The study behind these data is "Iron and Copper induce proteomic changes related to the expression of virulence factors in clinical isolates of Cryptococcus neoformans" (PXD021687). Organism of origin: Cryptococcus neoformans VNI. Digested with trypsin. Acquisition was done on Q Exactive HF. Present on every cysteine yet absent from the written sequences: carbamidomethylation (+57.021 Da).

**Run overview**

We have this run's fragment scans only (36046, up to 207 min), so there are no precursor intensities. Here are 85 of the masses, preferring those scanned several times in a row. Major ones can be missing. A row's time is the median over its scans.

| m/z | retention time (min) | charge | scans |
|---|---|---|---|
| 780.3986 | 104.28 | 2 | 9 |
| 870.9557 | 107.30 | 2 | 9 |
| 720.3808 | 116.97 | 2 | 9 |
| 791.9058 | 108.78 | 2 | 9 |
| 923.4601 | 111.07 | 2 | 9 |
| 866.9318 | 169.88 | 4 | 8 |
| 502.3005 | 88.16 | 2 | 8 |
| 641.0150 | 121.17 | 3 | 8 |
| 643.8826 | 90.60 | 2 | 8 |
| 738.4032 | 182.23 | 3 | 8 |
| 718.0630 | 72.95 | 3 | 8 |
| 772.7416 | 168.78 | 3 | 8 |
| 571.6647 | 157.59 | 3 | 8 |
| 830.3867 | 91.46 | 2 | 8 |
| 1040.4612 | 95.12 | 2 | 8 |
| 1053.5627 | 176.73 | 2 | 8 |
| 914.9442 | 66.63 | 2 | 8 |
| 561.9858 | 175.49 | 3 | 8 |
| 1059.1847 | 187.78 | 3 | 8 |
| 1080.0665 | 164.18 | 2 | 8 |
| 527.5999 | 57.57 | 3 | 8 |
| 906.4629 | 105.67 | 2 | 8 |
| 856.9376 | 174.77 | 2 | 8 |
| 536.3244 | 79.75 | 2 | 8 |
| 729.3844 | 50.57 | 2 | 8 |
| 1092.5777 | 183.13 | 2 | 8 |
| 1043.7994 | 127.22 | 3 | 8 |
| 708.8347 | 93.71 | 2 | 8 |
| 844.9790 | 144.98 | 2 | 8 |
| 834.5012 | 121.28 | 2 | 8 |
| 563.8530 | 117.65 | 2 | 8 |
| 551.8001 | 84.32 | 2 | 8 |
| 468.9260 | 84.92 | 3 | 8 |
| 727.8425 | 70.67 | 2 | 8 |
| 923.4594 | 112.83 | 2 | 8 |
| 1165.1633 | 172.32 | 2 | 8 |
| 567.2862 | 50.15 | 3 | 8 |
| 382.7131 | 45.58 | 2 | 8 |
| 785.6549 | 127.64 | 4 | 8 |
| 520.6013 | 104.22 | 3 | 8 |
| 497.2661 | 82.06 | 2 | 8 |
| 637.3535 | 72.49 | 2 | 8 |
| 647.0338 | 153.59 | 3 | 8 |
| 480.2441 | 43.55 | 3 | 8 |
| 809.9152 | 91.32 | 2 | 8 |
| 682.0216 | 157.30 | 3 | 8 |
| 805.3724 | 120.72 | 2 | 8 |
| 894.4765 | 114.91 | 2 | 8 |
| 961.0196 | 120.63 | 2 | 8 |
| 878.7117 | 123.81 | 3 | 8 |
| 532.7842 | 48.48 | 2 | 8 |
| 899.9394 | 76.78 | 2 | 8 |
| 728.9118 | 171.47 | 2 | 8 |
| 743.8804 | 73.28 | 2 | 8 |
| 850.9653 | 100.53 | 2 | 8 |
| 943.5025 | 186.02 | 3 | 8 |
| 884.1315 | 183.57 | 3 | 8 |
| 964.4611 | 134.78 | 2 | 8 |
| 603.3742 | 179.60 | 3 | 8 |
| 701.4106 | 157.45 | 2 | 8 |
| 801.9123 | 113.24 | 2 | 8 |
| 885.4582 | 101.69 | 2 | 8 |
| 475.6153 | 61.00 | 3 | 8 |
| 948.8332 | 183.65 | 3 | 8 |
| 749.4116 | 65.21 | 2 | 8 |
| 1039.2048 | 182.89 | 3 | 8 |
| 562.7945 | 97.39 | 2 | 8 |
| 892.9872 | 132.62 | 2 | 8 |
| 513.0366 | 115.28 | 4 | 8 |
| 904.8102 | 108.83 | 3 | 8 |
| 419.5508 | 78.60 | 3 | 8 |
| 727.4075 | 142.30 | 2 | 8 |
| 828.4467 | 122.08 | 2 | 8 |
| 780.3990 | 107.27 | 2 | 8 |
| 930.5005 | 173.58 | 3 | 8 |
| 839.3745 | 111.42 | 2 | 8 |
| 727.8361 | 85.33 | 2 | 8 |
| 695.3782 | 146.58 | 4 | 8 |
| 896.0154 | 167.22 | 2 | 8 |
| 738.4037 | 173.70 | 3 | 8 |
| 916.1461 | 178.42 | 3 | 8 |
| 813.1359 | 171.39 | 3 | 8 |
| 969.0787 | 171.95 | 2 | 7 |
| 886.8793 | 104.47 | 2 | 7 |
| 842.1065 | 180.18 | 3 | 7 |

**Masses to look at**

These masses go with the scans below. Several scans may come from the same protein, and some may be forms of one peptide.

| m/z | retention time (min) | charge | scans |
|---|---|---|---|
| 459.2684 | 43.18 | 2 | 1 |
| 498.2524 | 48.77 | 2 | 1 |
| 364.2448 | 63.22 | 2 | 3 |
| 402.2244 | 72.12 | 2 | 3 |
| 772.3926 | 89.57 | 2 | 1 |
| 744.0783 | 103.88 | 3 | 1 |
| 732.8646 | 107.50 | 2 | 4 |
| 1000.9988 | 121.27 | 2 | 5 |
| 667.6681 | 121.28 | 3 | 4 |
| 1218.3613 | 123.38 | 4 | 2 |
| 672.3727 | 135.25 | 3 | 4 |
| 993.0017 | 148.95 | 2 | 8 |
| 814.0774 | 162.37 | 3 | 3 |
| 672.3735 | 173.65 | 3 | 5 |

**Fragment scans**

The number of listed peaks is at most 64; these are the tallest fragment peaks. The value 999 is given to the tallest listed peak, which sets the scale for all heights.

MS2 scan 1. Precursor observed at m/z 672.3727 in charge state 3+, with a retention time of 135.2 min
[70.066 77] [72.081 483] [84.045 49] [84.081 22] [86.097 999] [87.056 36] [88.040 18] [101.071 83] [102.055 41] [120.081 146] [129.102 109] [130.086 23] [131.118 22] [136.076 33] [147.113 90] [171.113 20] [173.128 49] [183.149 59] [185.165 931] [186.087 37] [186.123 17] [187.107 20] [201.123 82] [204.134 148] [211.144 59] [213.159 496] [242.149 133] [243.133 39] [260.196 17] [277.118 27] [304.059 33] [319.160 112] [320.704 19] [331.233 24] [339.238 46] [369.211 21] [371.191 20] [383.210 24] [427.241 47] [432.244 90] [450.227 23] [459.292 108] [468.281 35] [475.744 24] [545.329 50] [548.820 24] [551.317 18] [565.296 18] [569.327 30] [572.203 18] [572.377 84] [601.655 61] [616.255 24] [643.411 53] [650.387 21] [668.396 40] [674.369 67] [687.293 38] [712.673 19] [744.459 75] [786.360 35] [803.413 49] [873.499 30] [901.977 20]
Peak labels:
| m/z | ion |
|---|---|
| 147.113 | y1 |
| 204.134 | y2 |
| 319.160 | y3 |
| 432.244 | y4 |
| 545.329 | y5 |
| 674.369 | y6 |
| 803.413 | y7 |
| 475.744 | y8++ |
| 901.977 | y16++ |
| 601.655 | y16+++ |
| 213.159 | b2 |
| 129.102 | y1-H2O |
| 130.086 | y1-NH3 |
| 186.123 | y2-H2O |
| 187.107 | y2-NH3 |
| 185.165 | a2 |
| 183.149 | PL-CO internal |
| 186.087 | NA internal |
| 211.144 | PL internal |
| 243.133 | EI internal |
| 277.118 | FE internal |
| 339.238 | PLK internal |
| 468.281 | PLKE internal |
| 569.327 | PLKET internal |
| 668.396 | PLKETV internal |
| 70.066 | imm(P) |
| 72.081 | imm(V) |
| 84.045 | imm(E-H2O) |
| 84.081 | imm(K-NH3) |
| 86.097 | imm(L/I) |
| 87.056 | imm(N) |
| 88.040 | imm(D) |
| 102.055 | imm(E) |
| 120.081 | imm(F) |
Plausible peptides:
#1 LVPLKETVNAFEEILDGK: confident
Source protein: ATP synthase subunit beta (CNAG_05918, J9VPP7)
Probably co-isolated: VTDDGQAVIQLETAIGAAIK (3+, m/z 671.70): b2 201.123, y2 260.196, y3 331.233, y5 459.292, y6 572.377, b6 616.255, y7 643.411, b7 687.293, y8 744.459, b8 786.360, y9 873.499

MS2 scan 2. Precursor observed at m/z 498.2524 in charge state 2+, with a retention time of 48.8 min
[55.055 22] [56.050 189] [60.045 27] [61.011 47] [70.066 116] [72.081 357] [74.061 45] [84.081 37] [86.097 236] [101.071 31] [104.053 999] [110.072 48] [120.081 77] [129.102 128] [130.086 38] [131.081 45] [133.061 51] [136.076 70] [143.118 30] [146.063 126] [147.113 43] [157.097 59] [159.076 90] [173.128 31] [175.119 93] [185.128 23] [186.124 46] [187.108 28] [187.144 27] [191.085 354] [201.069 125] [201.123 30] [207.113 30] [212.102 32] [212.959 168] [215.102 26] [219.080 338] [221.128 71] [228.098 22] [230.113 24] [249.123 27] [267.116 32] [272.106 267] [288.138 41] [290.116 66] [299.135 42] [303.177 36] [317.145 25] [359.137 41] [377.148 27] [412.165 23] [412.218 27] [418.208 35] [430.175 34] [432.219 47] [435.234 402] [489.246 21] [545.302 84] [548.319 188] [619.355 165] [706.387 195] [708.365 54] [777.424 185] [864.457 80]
Peak labels:
| m/z | ion |
|---|---|
| 175.119 | y1 |
| 303.177 | y2 |
| 432.219 | y3 |
| 545.302 | y4 |
| 708.365 | y5 |
| 157.097 | b2 |
| 288.138 | b3 |
| 129.102 | a2 |
| 489.246 | precursor-H2O++ |
| 72.081 | imm(V) |
| 86.097 | imm(L/I) |
| 101.071 | imm(Q) |
| 104.053 | imm(M) |
| 136.076 | imm(Y) |
Plausible peptides:
#1 VGMYLEQR: confident
Source protein: Translocase of outer membrane 40 kDa subunit (CNAG_03931, J9VJ56)

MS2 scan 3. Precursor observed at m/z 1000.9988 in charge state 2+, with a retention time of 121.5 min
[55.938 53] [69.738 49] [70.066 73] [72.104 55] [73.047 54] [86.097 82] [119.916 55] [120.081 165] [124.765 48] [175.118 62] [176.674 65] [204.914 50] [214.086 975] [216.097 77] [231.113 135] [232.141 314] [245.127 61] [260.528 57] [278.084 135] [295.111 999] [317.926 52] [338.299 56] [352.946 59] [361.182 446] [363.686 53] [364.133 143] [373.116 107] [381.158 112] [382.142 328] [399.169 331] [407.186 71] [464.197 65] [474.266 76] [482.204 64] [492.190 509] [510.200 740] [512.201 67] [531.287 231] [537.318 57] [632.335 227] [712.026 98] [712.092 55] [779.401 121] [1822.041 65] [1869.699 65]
Peak labels:
| m/z | ion |
|---|---|
| 175.118 | y1 |
| 232.141 | y2 |
| 361.182 | y3 |
| 474.266 | y4 |
| 531.287 | y5 |
| 632.335 | y6 |
| 779.401 | y7 |
| 295.111 | b2 |
| 382.142 | b3 |
| 510.200 | b4 |
| 231.113 | b2-CH4SO |
| 364.133 | b3-H2O |
| 492.190 | b4-H2O |
| 482.204 | a4 |
| 216.097 | SQ internal |
| 245.127 | PF internal |
| 70.066 | imm(P) |
| 86.097 | imm(L/I) |
| 120.081 | imm(F) |
Plausible peptides:
#1 FM(+15.99)SQPFAVAQVFTGIEGR: confident
Source protein: ATP synthase subunit beta (CNAG_05918, J9VPP7)

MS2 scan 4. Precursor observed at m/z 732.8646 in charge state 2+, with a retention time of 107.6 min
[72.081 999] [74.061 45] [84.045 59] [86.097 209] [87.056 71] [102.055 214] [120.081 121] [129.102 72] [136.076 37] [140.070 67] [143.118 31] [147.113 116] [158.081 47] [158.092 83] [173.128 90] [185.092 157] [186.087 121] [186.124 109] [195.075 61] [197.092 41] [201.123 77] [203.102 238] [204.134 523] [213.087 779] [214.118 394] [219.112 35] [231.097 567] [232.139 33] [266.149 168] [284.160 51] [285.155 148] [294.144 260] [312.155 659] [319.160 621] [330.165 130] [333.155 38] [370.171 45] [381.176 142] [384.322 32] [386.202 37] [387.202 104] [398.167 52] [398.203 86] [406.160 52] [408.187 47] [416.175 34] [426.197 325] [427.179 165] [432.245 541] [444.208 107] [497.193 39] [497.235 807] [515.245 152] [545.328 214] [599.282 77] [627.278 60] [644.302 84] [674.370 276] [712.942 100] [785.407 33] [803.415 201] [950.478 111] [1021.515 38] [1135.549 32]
Compared with scan 1, the neutral mass is about 550.38 Da lighter. Recurring here: scan 1's y1, y2, y3, y4, y5, y6 and y7.
Peak labels:
| m/z | ion |
|---|---|
| 147.113 | y1 |
| 204.134 | y2 |
| 319.160 | y3 |
| 432.245 | y4 |
| 545.328 | y5 |
| 674.370 | y6 |
| 803.415 | y7 |
| 950.478 | y8 |
| 1021.515 | y9 |
| 231.097 | b2 |
| 330.165 | b3 |
| 444.208 | b4 |
| 515.245 | b5 |
| 129.102 | y1-H2O |
| 186.124 | y2-H2O |
| 785.407 | y7-H2O |
| 213.087 | b2-H2O |
| 312.155 | b3-H2O |
| 426.197 | b4-H2O |
| 427.179 | b4-NH3 |
| 497.235 | b5-H2O |
| 644.302 | b6-H2O |
| 102.055 | a1 |
| 203.102 | a2 |
| 158.092 | NA-CO internal |
| 173.128 | TV-CO internal |
| 186.087 | NA internal |
| 201.123 | TV internal |
| 214.118 | VN internal |
| 219.112 | AF internal |
| 285.155 | VNA internal |
| 333.155 | NAF internal |
| 386.202 | TVNA internal |
| 406.160 | FEE internal |
| 72.081 | imm(V) |
| 74.061 | imm(T) |
| 84.045 | imm(E-H2O) |
| 86.097 | imm(L/I) |
| 87.056 | imm(N) |
| 120.081 | imm(F) |
Plausible peptides:
#1 ETVNAFEEILDGK: confident
Source protein: ATP synthase subunit beta (CNAG_05918, J9VPP7)

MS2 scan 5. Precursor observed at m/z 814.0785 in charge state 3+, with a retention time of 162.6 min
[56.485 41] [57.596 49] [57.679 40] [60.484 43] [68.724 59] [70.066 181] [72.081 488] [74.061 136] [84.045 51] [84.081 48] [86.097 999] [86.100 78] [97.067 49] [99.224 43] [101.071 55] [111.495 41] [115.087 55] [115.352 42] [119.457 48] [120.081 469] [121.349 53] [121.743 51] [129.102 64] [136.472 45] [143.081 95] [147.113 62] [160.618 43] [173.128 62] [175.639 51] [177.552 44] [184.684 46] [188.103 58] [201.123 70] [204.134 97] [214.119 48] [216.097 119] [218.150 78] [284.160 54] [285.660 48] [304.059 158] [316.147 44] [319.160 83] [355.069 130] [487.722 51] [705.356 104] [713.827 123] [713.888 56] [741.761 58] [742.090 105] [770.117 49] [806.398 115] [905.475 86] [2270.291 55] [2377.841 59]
Peak labels:
| m/z | ion |
|---|---|
| 147.113 | y1 |
| 74.061 | y1++ |
| 218.150 | y2 |
| 905.475 | y15++ |
| 201.123 | b2 |
| 129.102 | y1-H2O |
| 173.128 | a2 |
| 72.081 | imm(V) |
| 84.045 | imm(Q-NH3) |
| 84.081 | imm(K-NH3) |
| 86.097 | imm(L/I) |
| 101.071 | imm(Q) |
Plausible peptides:
#1 SISLDDLM(+15.99)TCMSLDQLRKVAK: doubtful
#2 SISLDDLMTCM(+15.99)SLDQLRKVAK: doubtful
Source protein: Fanconi-associated nuclease (CNAG_06227, J9W2U9), if the peptide is right

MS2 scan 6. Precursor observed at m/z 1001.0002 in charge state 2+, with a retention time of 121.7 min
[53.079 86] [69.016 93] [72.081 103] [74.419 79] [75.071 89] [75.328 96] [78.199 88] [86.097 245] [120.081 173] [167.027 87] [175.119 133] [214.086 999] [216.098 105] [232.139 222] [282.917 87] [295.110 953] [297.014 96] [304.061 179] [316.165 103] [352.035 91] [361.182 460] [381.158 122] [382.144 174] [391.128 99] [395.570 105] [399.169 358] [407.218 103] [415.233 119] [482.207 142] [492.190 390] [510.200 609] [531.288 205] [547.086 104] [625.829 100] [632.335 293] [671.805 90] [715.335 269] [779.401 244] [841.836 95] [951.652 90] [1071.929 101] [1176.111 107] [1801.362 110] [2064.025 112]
The same precursor as scan 3 and at about the same time. Recurring here: that scan's b3, b4, y1, y2, y3, y5, y6 and y7.
Peak labels:
| m/z | ion |
|---|---|
| 175.119 | y1 |
| 232.139 | y2 |
| 361.182 | y3 |
| 531.288 | y5 |
| 632.335 | y6 |
| 779.401 | y7 |
| 295.110 | b2 |
| 382.144 | b3 |
| 510.200 | b4 |
| 492.190 | b4-H2O |
| 482.207 | a4 |
| 216.098 | SQ internal |
| 316.165 | PFA internal |
| 415.233 | PFAV internal |
| 72.081 | imm(V) |
| 86.097 | imm(L/I) |
| 120.081 | imm(F) |
Plausible peptides:
#1 FM(+15.99)SQPFAVAQVFTGIEGR: confident
Source protein: ATP synthase subunit beta (CNAG_05918, J9VPP7)

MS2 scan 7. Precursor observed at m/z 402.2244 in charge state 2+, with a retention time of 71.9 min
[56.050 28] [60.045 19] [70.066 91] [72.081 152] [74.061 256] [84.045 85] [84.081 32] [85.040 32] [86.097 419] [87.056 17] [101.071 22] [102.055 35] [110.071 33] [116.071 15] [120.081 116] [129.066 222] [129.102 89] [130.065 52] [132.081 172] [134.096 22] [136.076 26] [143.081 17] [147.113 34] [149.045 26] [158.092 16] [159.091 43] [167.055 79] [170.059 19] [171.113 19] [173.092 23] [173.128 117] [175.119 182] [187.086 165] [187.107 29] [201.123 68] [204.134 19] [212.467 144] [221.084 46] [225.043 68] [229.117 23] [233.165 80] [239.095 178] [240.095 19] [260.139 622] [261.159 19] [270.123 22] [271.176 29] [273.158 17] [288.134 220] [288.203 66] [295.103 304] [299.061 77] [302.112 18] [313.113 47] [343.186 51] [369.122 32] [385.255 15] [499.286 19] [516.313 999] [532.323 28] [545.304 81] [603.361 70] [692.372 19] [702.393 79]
Peak labels: none made
Plausible peptides: none found

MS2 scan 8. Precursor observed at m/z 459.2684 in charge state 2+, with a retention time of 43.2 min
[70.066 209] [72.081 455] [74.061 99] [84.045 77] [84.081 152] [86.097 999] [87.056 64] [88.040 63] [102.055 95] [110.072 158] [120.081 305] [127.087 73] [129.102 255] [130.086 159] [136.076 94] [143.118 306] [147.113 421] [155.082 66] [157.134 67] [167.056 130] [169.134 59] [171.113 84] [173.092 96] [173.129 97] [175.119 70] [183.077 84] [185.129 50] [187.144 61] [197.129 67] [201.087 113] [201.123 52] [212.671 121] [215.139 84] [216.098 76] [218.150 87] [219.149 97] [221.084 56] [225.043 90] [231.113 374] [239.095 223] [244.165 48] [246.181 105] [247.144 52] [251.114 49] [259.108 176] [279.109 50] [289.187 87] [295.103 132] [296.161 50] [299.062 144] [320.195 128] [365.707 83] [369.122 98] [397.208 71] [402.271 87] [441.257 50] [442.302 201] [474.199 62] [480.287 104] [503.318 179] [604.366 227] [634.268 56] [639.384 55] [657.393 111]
Peak labels:
| m/z | ion |
|---|---|
| 147.113 | y1 |
| 218.150 | y2 |
| 289.187 | y3 |
| 402.271 | y4 |
| 503.318 | y5 |
| 604.366 | y6 |
| 201.087 | b2 |
| 129.102 | y1-H2O |
| 130.086 | y1-NH3 |
| 201.123 | y2-NH3 |
| 183.077 | b2-H2O |
| 296.161 | b3-H2O |
| 397.208 | b4-H2O |
| 102.055 | a1 |
| 173.092 | a2 |
| 74.061 | imm(T) |
| 84.045 | imm(E-H2O) |
| 84.081 | imm(K-NH3) |
| 86.097 | imm(L/I) |
Plausible peptides:
#1 EALTTLAAK: confident
Source protein: Translocase of outer membrane 40 kDa subunit (CNAG_03931, J9VJ56)

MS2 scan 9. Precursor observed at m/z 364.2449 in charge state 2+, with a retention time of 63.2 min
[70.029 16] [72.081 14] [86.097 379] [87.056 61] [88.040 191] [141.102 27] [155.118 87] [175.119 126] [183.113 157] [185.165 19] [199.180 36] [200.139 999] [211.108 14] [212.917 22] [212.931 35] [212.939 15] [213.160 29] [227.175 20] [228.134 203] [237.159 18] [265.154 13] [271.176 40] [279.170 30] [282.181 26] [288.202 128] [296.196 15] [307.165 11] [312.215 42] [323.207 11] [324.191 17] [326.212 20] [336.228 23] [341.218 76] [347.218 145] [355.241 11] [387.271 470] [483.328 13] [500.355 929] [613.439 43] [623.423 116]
Peak labels: none made
Plausible peptides: no peptide assigned

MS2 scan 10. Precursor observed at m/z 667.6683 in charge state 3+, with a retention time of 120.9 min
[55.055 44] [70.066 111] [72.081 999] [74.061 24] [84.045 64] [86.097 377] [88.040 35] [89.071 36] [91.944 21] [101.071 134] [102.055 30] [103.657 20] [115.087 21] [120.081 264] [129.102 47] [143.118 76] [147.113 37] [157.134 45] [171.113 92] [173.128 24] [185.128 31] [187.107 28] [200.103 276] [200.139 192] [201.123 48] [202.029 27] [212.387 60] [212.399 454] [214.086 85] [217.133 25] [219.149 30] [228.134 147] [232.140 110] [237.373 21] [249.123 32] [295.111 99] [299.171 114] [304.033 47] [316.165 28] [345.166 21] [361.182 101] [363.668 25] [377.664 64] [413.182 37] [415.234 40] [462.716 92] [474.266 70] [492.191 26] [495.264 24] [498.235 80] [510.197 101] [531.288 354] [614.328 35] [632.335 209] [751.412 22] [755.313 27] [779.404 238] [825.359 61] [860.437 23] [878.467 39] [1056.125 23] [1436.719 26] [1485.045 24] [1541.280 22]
Same neutral mass as scan 3, in a different charge state. Recurring here: that scan's b2, b4, y2, y3, y4, y5, y6 and y7.
Peak labels:
| m/z | ion |
|---|---|
| 232.140 | y2 |
| 361.182 | y3 |
| 474.266 | y4 |
| 531.288 | y5 |
| 632.335 | y6 |
| 779.404 | y7 |
| 878.467 | y8 |
| 295.111 | b2 |
| 510.197 | b4 |
| 825.359 | b7 |
| 614.328 | y6-H2O |
| 492.191 | b4-H2O |
| 143.118 | AV-CO internal |
| 171.113 | AV internal |
| 200.103 | AQ internal |
| 200.139 | QV-CO internal |
| 228.134 | QV internal |
| 249.123 | FT internal |
| 299.171 | VAQ internal |
| 316.165 | PFA internal |
| 415.234 | PFAV internal |
| 70.066 | imm(P) |
| 72.081 | imm(V) |
| 74.061 | imm(T) |
| 84.045 | imm(E-H2O) |
| 86.097 | imm(L/I) |
| 101.071 | imm(Q) |
| 102.055 | imm(E) |
| 120.081 | imm(F) |
Plausible peptides:
#1 FM(+15.99)SQPFAVAQVFTGIEGR: confident
Source protein: ATP synthase subunit beta (CNAG_05918, J9VPP7)

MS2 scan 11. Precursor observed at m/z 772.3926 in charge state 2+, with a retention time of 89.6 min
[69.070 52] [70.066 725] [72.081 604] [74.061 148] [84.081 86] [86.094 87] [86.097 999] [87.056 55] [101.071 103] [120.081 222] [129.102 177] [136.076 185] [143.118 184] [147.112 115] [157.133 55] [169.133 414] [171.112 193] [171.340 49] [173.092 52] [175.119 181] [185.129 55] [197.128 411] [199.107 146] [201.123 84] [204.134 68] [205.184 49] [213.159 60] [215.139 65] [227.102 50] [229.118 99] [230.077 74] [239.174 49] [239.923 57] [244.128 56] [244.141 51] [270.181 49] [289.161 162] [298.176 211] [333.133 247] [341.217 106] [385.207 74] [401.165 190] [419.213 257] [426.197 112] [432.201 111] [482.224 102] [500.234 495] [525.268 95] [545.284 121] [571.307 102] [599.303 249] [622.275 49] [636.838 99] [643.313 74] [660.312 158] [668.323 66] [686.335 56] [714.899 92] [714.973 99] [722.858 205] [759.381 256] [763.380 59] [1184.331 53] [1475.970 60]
Peak labels: none made
Plausible peptides: unknown

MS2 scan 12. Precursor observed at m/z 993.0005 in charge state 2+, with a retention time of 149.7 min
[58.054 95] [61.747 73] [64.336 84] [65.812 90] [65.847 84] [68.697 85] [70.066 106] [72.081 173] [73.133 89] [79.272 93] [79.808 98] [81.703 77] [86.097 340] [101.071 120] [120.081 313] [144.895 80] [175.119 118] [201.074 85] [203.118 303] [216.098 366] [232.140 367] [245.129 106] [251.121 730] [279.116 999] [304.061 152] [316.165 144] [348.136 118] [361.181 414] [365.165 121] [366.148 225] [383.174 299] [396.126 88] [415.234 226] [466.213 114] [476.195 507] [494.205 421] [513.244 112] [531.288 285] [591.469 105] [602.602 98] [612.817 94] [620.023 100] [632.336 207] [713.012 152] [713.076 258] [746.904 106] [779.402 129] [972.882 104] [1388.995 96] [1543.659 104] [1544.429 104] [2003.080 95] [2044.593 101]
Compared with scan 3, the neutral mass is about 16.00 Da lighter. Recurring here: that scan's y1, y2, y3, y5, y6 and y7. Shifted by that mass: that scan's b2 to 279.116, b3 to 366.148, b4 to 494.205.
Peak labels:
| m/z | ion |
|---|---|
| 175.119 | y1 |
| 232.140 | y2 |
| 361.181 | y3 |
| 531.288 | y5 |
| 632.336 | y6 |
| 779.402 | y7 |
| 279.116 | b2 |
| 366.148 | b3 |
| 494.205 | b4 |
| 348.136 | b3-H2O |
| 476.195 | b4-H2O |
| 251.121 | a2 |
| 466.213 | a4 |
| 216.098 | SQ internal |
| 245.129 | PF internal |
| 316.165 | PFA internal |
| 415.234 | PFAV internal |
| 70.066 | imm(P) |
| 72.081 | imm(V) |
| 86.097 | imm(L/I) |
| 101.071 | imm(Q) |
| 120.081 | imm(F) |
Plausible peptides:
#1 FMSQPFAVAQVFTGIEGR: confident
Source protein: ATP synthase subunit beta (CNAG_05918, J9VPP7)

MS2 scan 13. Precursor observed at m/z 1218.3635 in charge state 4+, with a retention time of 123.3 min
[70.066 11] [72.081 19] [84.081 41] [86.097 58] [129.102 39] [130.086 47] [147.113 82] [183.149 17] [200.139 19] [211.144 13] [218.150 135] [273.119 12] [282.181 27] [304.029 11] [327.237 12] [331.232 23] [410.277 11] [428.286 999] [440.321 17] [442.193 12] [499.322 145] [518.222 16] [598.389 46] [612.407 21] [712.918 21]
Peak labels: none made
Plausible peptides: none found

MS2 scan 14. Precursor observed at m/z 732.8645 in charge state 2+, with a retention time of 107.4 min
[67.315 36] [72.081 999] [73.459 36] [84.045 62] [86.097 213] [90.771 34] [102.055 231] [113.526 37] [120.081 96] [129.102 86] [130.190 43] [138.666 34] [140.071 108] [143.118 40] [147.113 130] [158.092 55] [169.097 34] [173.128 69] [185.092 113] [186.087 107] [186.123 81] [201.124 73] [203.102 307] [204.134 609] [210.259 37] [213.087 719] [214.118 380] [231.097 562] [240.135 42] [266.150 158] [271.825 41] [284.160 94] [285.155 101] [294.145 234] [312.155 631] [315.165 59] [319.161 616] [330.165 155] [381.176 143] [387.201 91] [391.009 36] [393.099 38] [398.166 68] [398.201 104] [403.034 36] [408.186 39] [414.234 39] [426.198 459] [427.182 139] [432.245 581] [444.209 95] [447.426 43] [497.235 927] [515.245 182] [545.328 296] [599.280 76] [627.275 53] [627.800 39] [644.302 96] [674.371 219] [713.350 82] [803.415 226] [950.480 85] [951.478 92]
The same precursor as scan 4 and at about the same time. The peaks in common include scan 4's y1, y2, y3, y4, y5, y6, y7 and y8.
Peak labels:
| m/z | ion |
|---|---|
| 147.113 | y1 |
| 204.134 | y2 |
| 319.161 | y3 |
| 432.245 | y4 |
| 545.328 | y5 |
| 674.371 | y6 |
| 803.415 | y7 |
| 950.480 | y8 |
| 231.097 | b2 |
| 330.165 | b3 |
| 444.209 | b4 |
| 515.245 | b5 |
| 129.102 | y1-H2O |
| 186.123 | y2-H2O |
| 414.234 | y4-H2O |
| 213.087 | b2-H2O |
| 312.155 | b3-H2O |
| 426.198 | b4-H2O |
| 427.182 | b4-NH3 |
| 497.235 | b5-H2O |
| 644.302 | b6-H2O |
| 102.055 | a1 |
| 203.102 | a2 |
| 158.092 | NA-CO internal |
| 173.128 | TV-CO internal |
| 186.087 | NA internal |
| 201.124 | TV internal |
| 214.118 | VN internal |
| 285.155 | VNA internal |
| 315.165 | TVN internal |
| 72.081 | imm(V) |
| 84.045 | imm(E-H2O) |
| 86.097 | imm(L/I) |
| 120.081 | imm(F) |
| 951.478 | y8 isotope |
Plausible peptides:
#1 ETVNAFEEILDGK: confident
Source protein: ATP synthase subunit beta (CNAG_05918, J9VPP7)

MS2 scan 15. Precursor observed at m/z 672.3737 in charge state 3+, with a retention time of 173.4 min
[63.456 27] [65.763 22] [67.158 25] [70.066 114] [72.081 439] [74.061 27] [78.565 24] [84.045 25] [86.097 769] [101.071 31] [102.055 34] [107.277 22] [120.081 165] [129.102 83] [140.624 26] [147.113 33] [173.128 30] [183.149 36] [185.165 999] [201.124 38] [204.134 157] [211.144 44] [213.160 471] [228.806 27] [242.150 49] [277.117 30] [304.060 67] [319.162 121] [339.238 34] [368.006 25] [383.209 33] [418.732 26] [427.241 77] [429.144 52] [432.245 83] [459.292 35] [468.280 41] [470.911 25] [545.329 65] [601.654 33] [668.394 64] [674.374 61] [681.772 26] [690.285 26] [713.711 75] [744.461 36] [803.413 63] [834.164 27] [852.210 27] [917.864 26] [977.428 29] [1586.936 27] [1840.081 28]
The same precursor as scan 1, but 38 min later. The peaks in common include that scan's y1, y2, y3, y4, y5, y6, y7 and y16+++.
Peak labels:
| m/z | ion |
|---|---|
| 147.113 | y1 |
| 74.061 | y1++ |
| 204.134 | y2 |
| 319.162 | y3 |
| 432.245 | y4 |
| 545.329 | y5 |
| 674.374 | y6 |
| 803.413 | y7 |
| 601.654 | y16+++ |
| 213.160 | b2 |
| 129.102 | y1-H2O |
| 185.165 | a2 |
| 173.128 | TV-CO internal |
| 183.149 | PL-CO internal |
| 201.124 | TV internal |
| 211.144 | PL internal |
| 277.117 | FE internal |
| 339.238 | PLK internal |
| 468.280 | PLKE internal |
| 668.394 | PLKETV internal |
| 70.066 | imm(P) |
| 72.081 | imm(V) |
| 84.045 | imm(E-H2O) |
| 86.097 | imm(L/I) |
| 102.055 | imm(E) |
| 120.081 | imm(F) |
Plausible peptides:
#1 LVPLKETVNAFEEILDGK: fairly confident
Source protein: ATP synthase subunit beta (CNAG_05918, J9VPP7)

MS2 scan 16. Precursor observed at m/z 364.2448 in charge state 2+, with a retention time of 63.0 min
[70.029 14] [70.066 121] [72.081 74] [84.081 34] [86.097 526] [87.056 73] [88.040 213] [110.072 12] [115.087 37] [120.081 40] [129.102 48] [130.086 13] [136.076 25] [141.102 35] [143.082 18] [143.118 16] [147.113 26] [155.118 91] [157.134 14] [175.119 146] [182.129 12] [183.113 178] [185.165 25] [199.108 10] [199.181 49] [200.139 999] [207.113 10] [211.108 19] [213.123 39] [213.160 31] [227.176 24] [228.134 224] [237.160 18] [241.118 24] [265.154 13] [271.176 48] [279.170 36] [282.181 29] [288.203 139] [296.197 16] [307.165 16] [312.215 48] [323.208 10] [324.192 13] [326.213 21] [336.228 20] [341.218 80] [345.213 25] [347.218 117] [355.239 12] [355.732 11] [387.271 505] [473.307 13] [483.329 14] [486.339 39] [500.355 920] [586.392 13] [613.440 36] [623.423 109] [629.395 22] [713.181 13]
Peak labels: none made
Plausible peptides: unidentified

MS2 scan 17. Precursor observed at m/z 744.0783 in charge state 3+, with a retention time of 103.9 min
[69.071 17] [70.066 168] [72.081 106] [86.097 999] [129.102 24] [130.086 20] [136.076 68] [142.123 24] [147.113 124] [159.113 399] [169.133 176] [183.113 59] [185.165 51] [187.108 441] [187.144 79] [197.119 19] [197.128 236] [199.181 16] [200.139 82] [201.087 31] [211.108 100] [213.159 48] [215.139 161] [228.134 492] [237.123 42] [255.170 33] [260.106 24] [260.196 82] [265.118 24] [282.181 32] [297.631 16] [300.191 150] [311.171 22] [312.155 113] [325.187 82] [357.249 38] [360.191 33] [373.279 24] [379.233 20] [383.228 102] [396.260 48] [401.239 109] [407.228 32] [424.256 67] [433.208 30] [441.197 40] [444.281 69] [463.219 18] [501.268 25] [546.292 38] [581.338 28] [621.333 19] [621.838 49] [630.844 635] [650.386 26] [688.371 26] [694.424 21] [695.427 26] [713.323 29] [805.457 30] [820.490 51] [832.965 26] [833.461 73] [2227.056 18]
Peak labels: none made
Plausible peptides: unidentified
Several fragments fit a peptide of similar m/z: SVITYGPSSSISLEIIHSPLK (3+, m/z 743.41): y1 147.113, b2 187.108, y2 260.196, b3 300.191, y3 357.249, b4 401.239, y4 444.281, y5 581.338, y6 694.424

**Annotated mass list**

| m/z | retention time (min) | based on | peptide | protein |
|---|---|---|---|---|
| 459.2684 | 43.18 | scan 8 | EALTTLAAK | Translocase of outer membrane 40 kDa subunit (J9VJ56) |
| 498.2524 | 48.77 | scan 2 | VGMYLEQR | Translocase of outer membrane 40 kDa subunit (J9VJ56) |
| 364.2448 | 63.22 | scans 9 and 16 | not assigned | - |
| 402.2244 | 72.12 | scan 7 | not assigned | - |
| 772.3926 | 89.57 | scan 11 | not assigned | - |
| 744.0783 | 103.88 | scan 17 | not assigned | - |
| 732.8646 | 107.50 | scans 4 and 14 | ETVNAFEEILDGK | ATP synthase subunit beta (J9VPP7) |
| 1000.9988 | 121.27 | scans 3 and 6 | FM(+15.99)SQPFAVAQVFTGIEGR | ATP synthase subunit beta (J9VPP7) |
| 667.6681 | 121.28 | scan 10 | FM(+15.99)SQPFAVAQVFTGIEGR | ATP synthase subunit beta (J9VPP7) |
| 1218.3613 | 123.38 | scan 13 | not assigned | - |
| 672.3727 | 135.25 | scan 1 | LVPLKETVNAFEEILDGK | ATP synthase subunit beta (J9VPP7) |
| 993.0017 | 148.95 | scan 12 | FMSQPFAVAQVFTGIEGR | ATP synthase subunit beta (J9VPP7) |
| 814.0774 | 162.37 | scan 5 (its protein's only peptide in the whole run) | SISLDDLM(+15.99)TCMSLDQLRKVAK (only a guess) | Fanconi-associated nuclease (J9W2U9), if the peptide is right (rests on one peptide) |
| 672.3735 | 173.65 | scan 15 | LVPLKETVNAFEEILDGK | ATP synthase subunit beta (J9VPP7) |

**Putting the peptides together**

- Scans 1, 3, 4, 6, 10, 12, 14 and 15: 3 peptides of ATP synthase subunit beta (CNAG_05918, J9VPP7). These scans cover residues 481-516 of its 547 residues.
- Scans 2 and 8: 2 peptides of Translocase of outer membrane 40 kDa subunit (CNAG_03931, J9VJ56). These scans cover residues 295-303 and 321-328 of its 375 residues.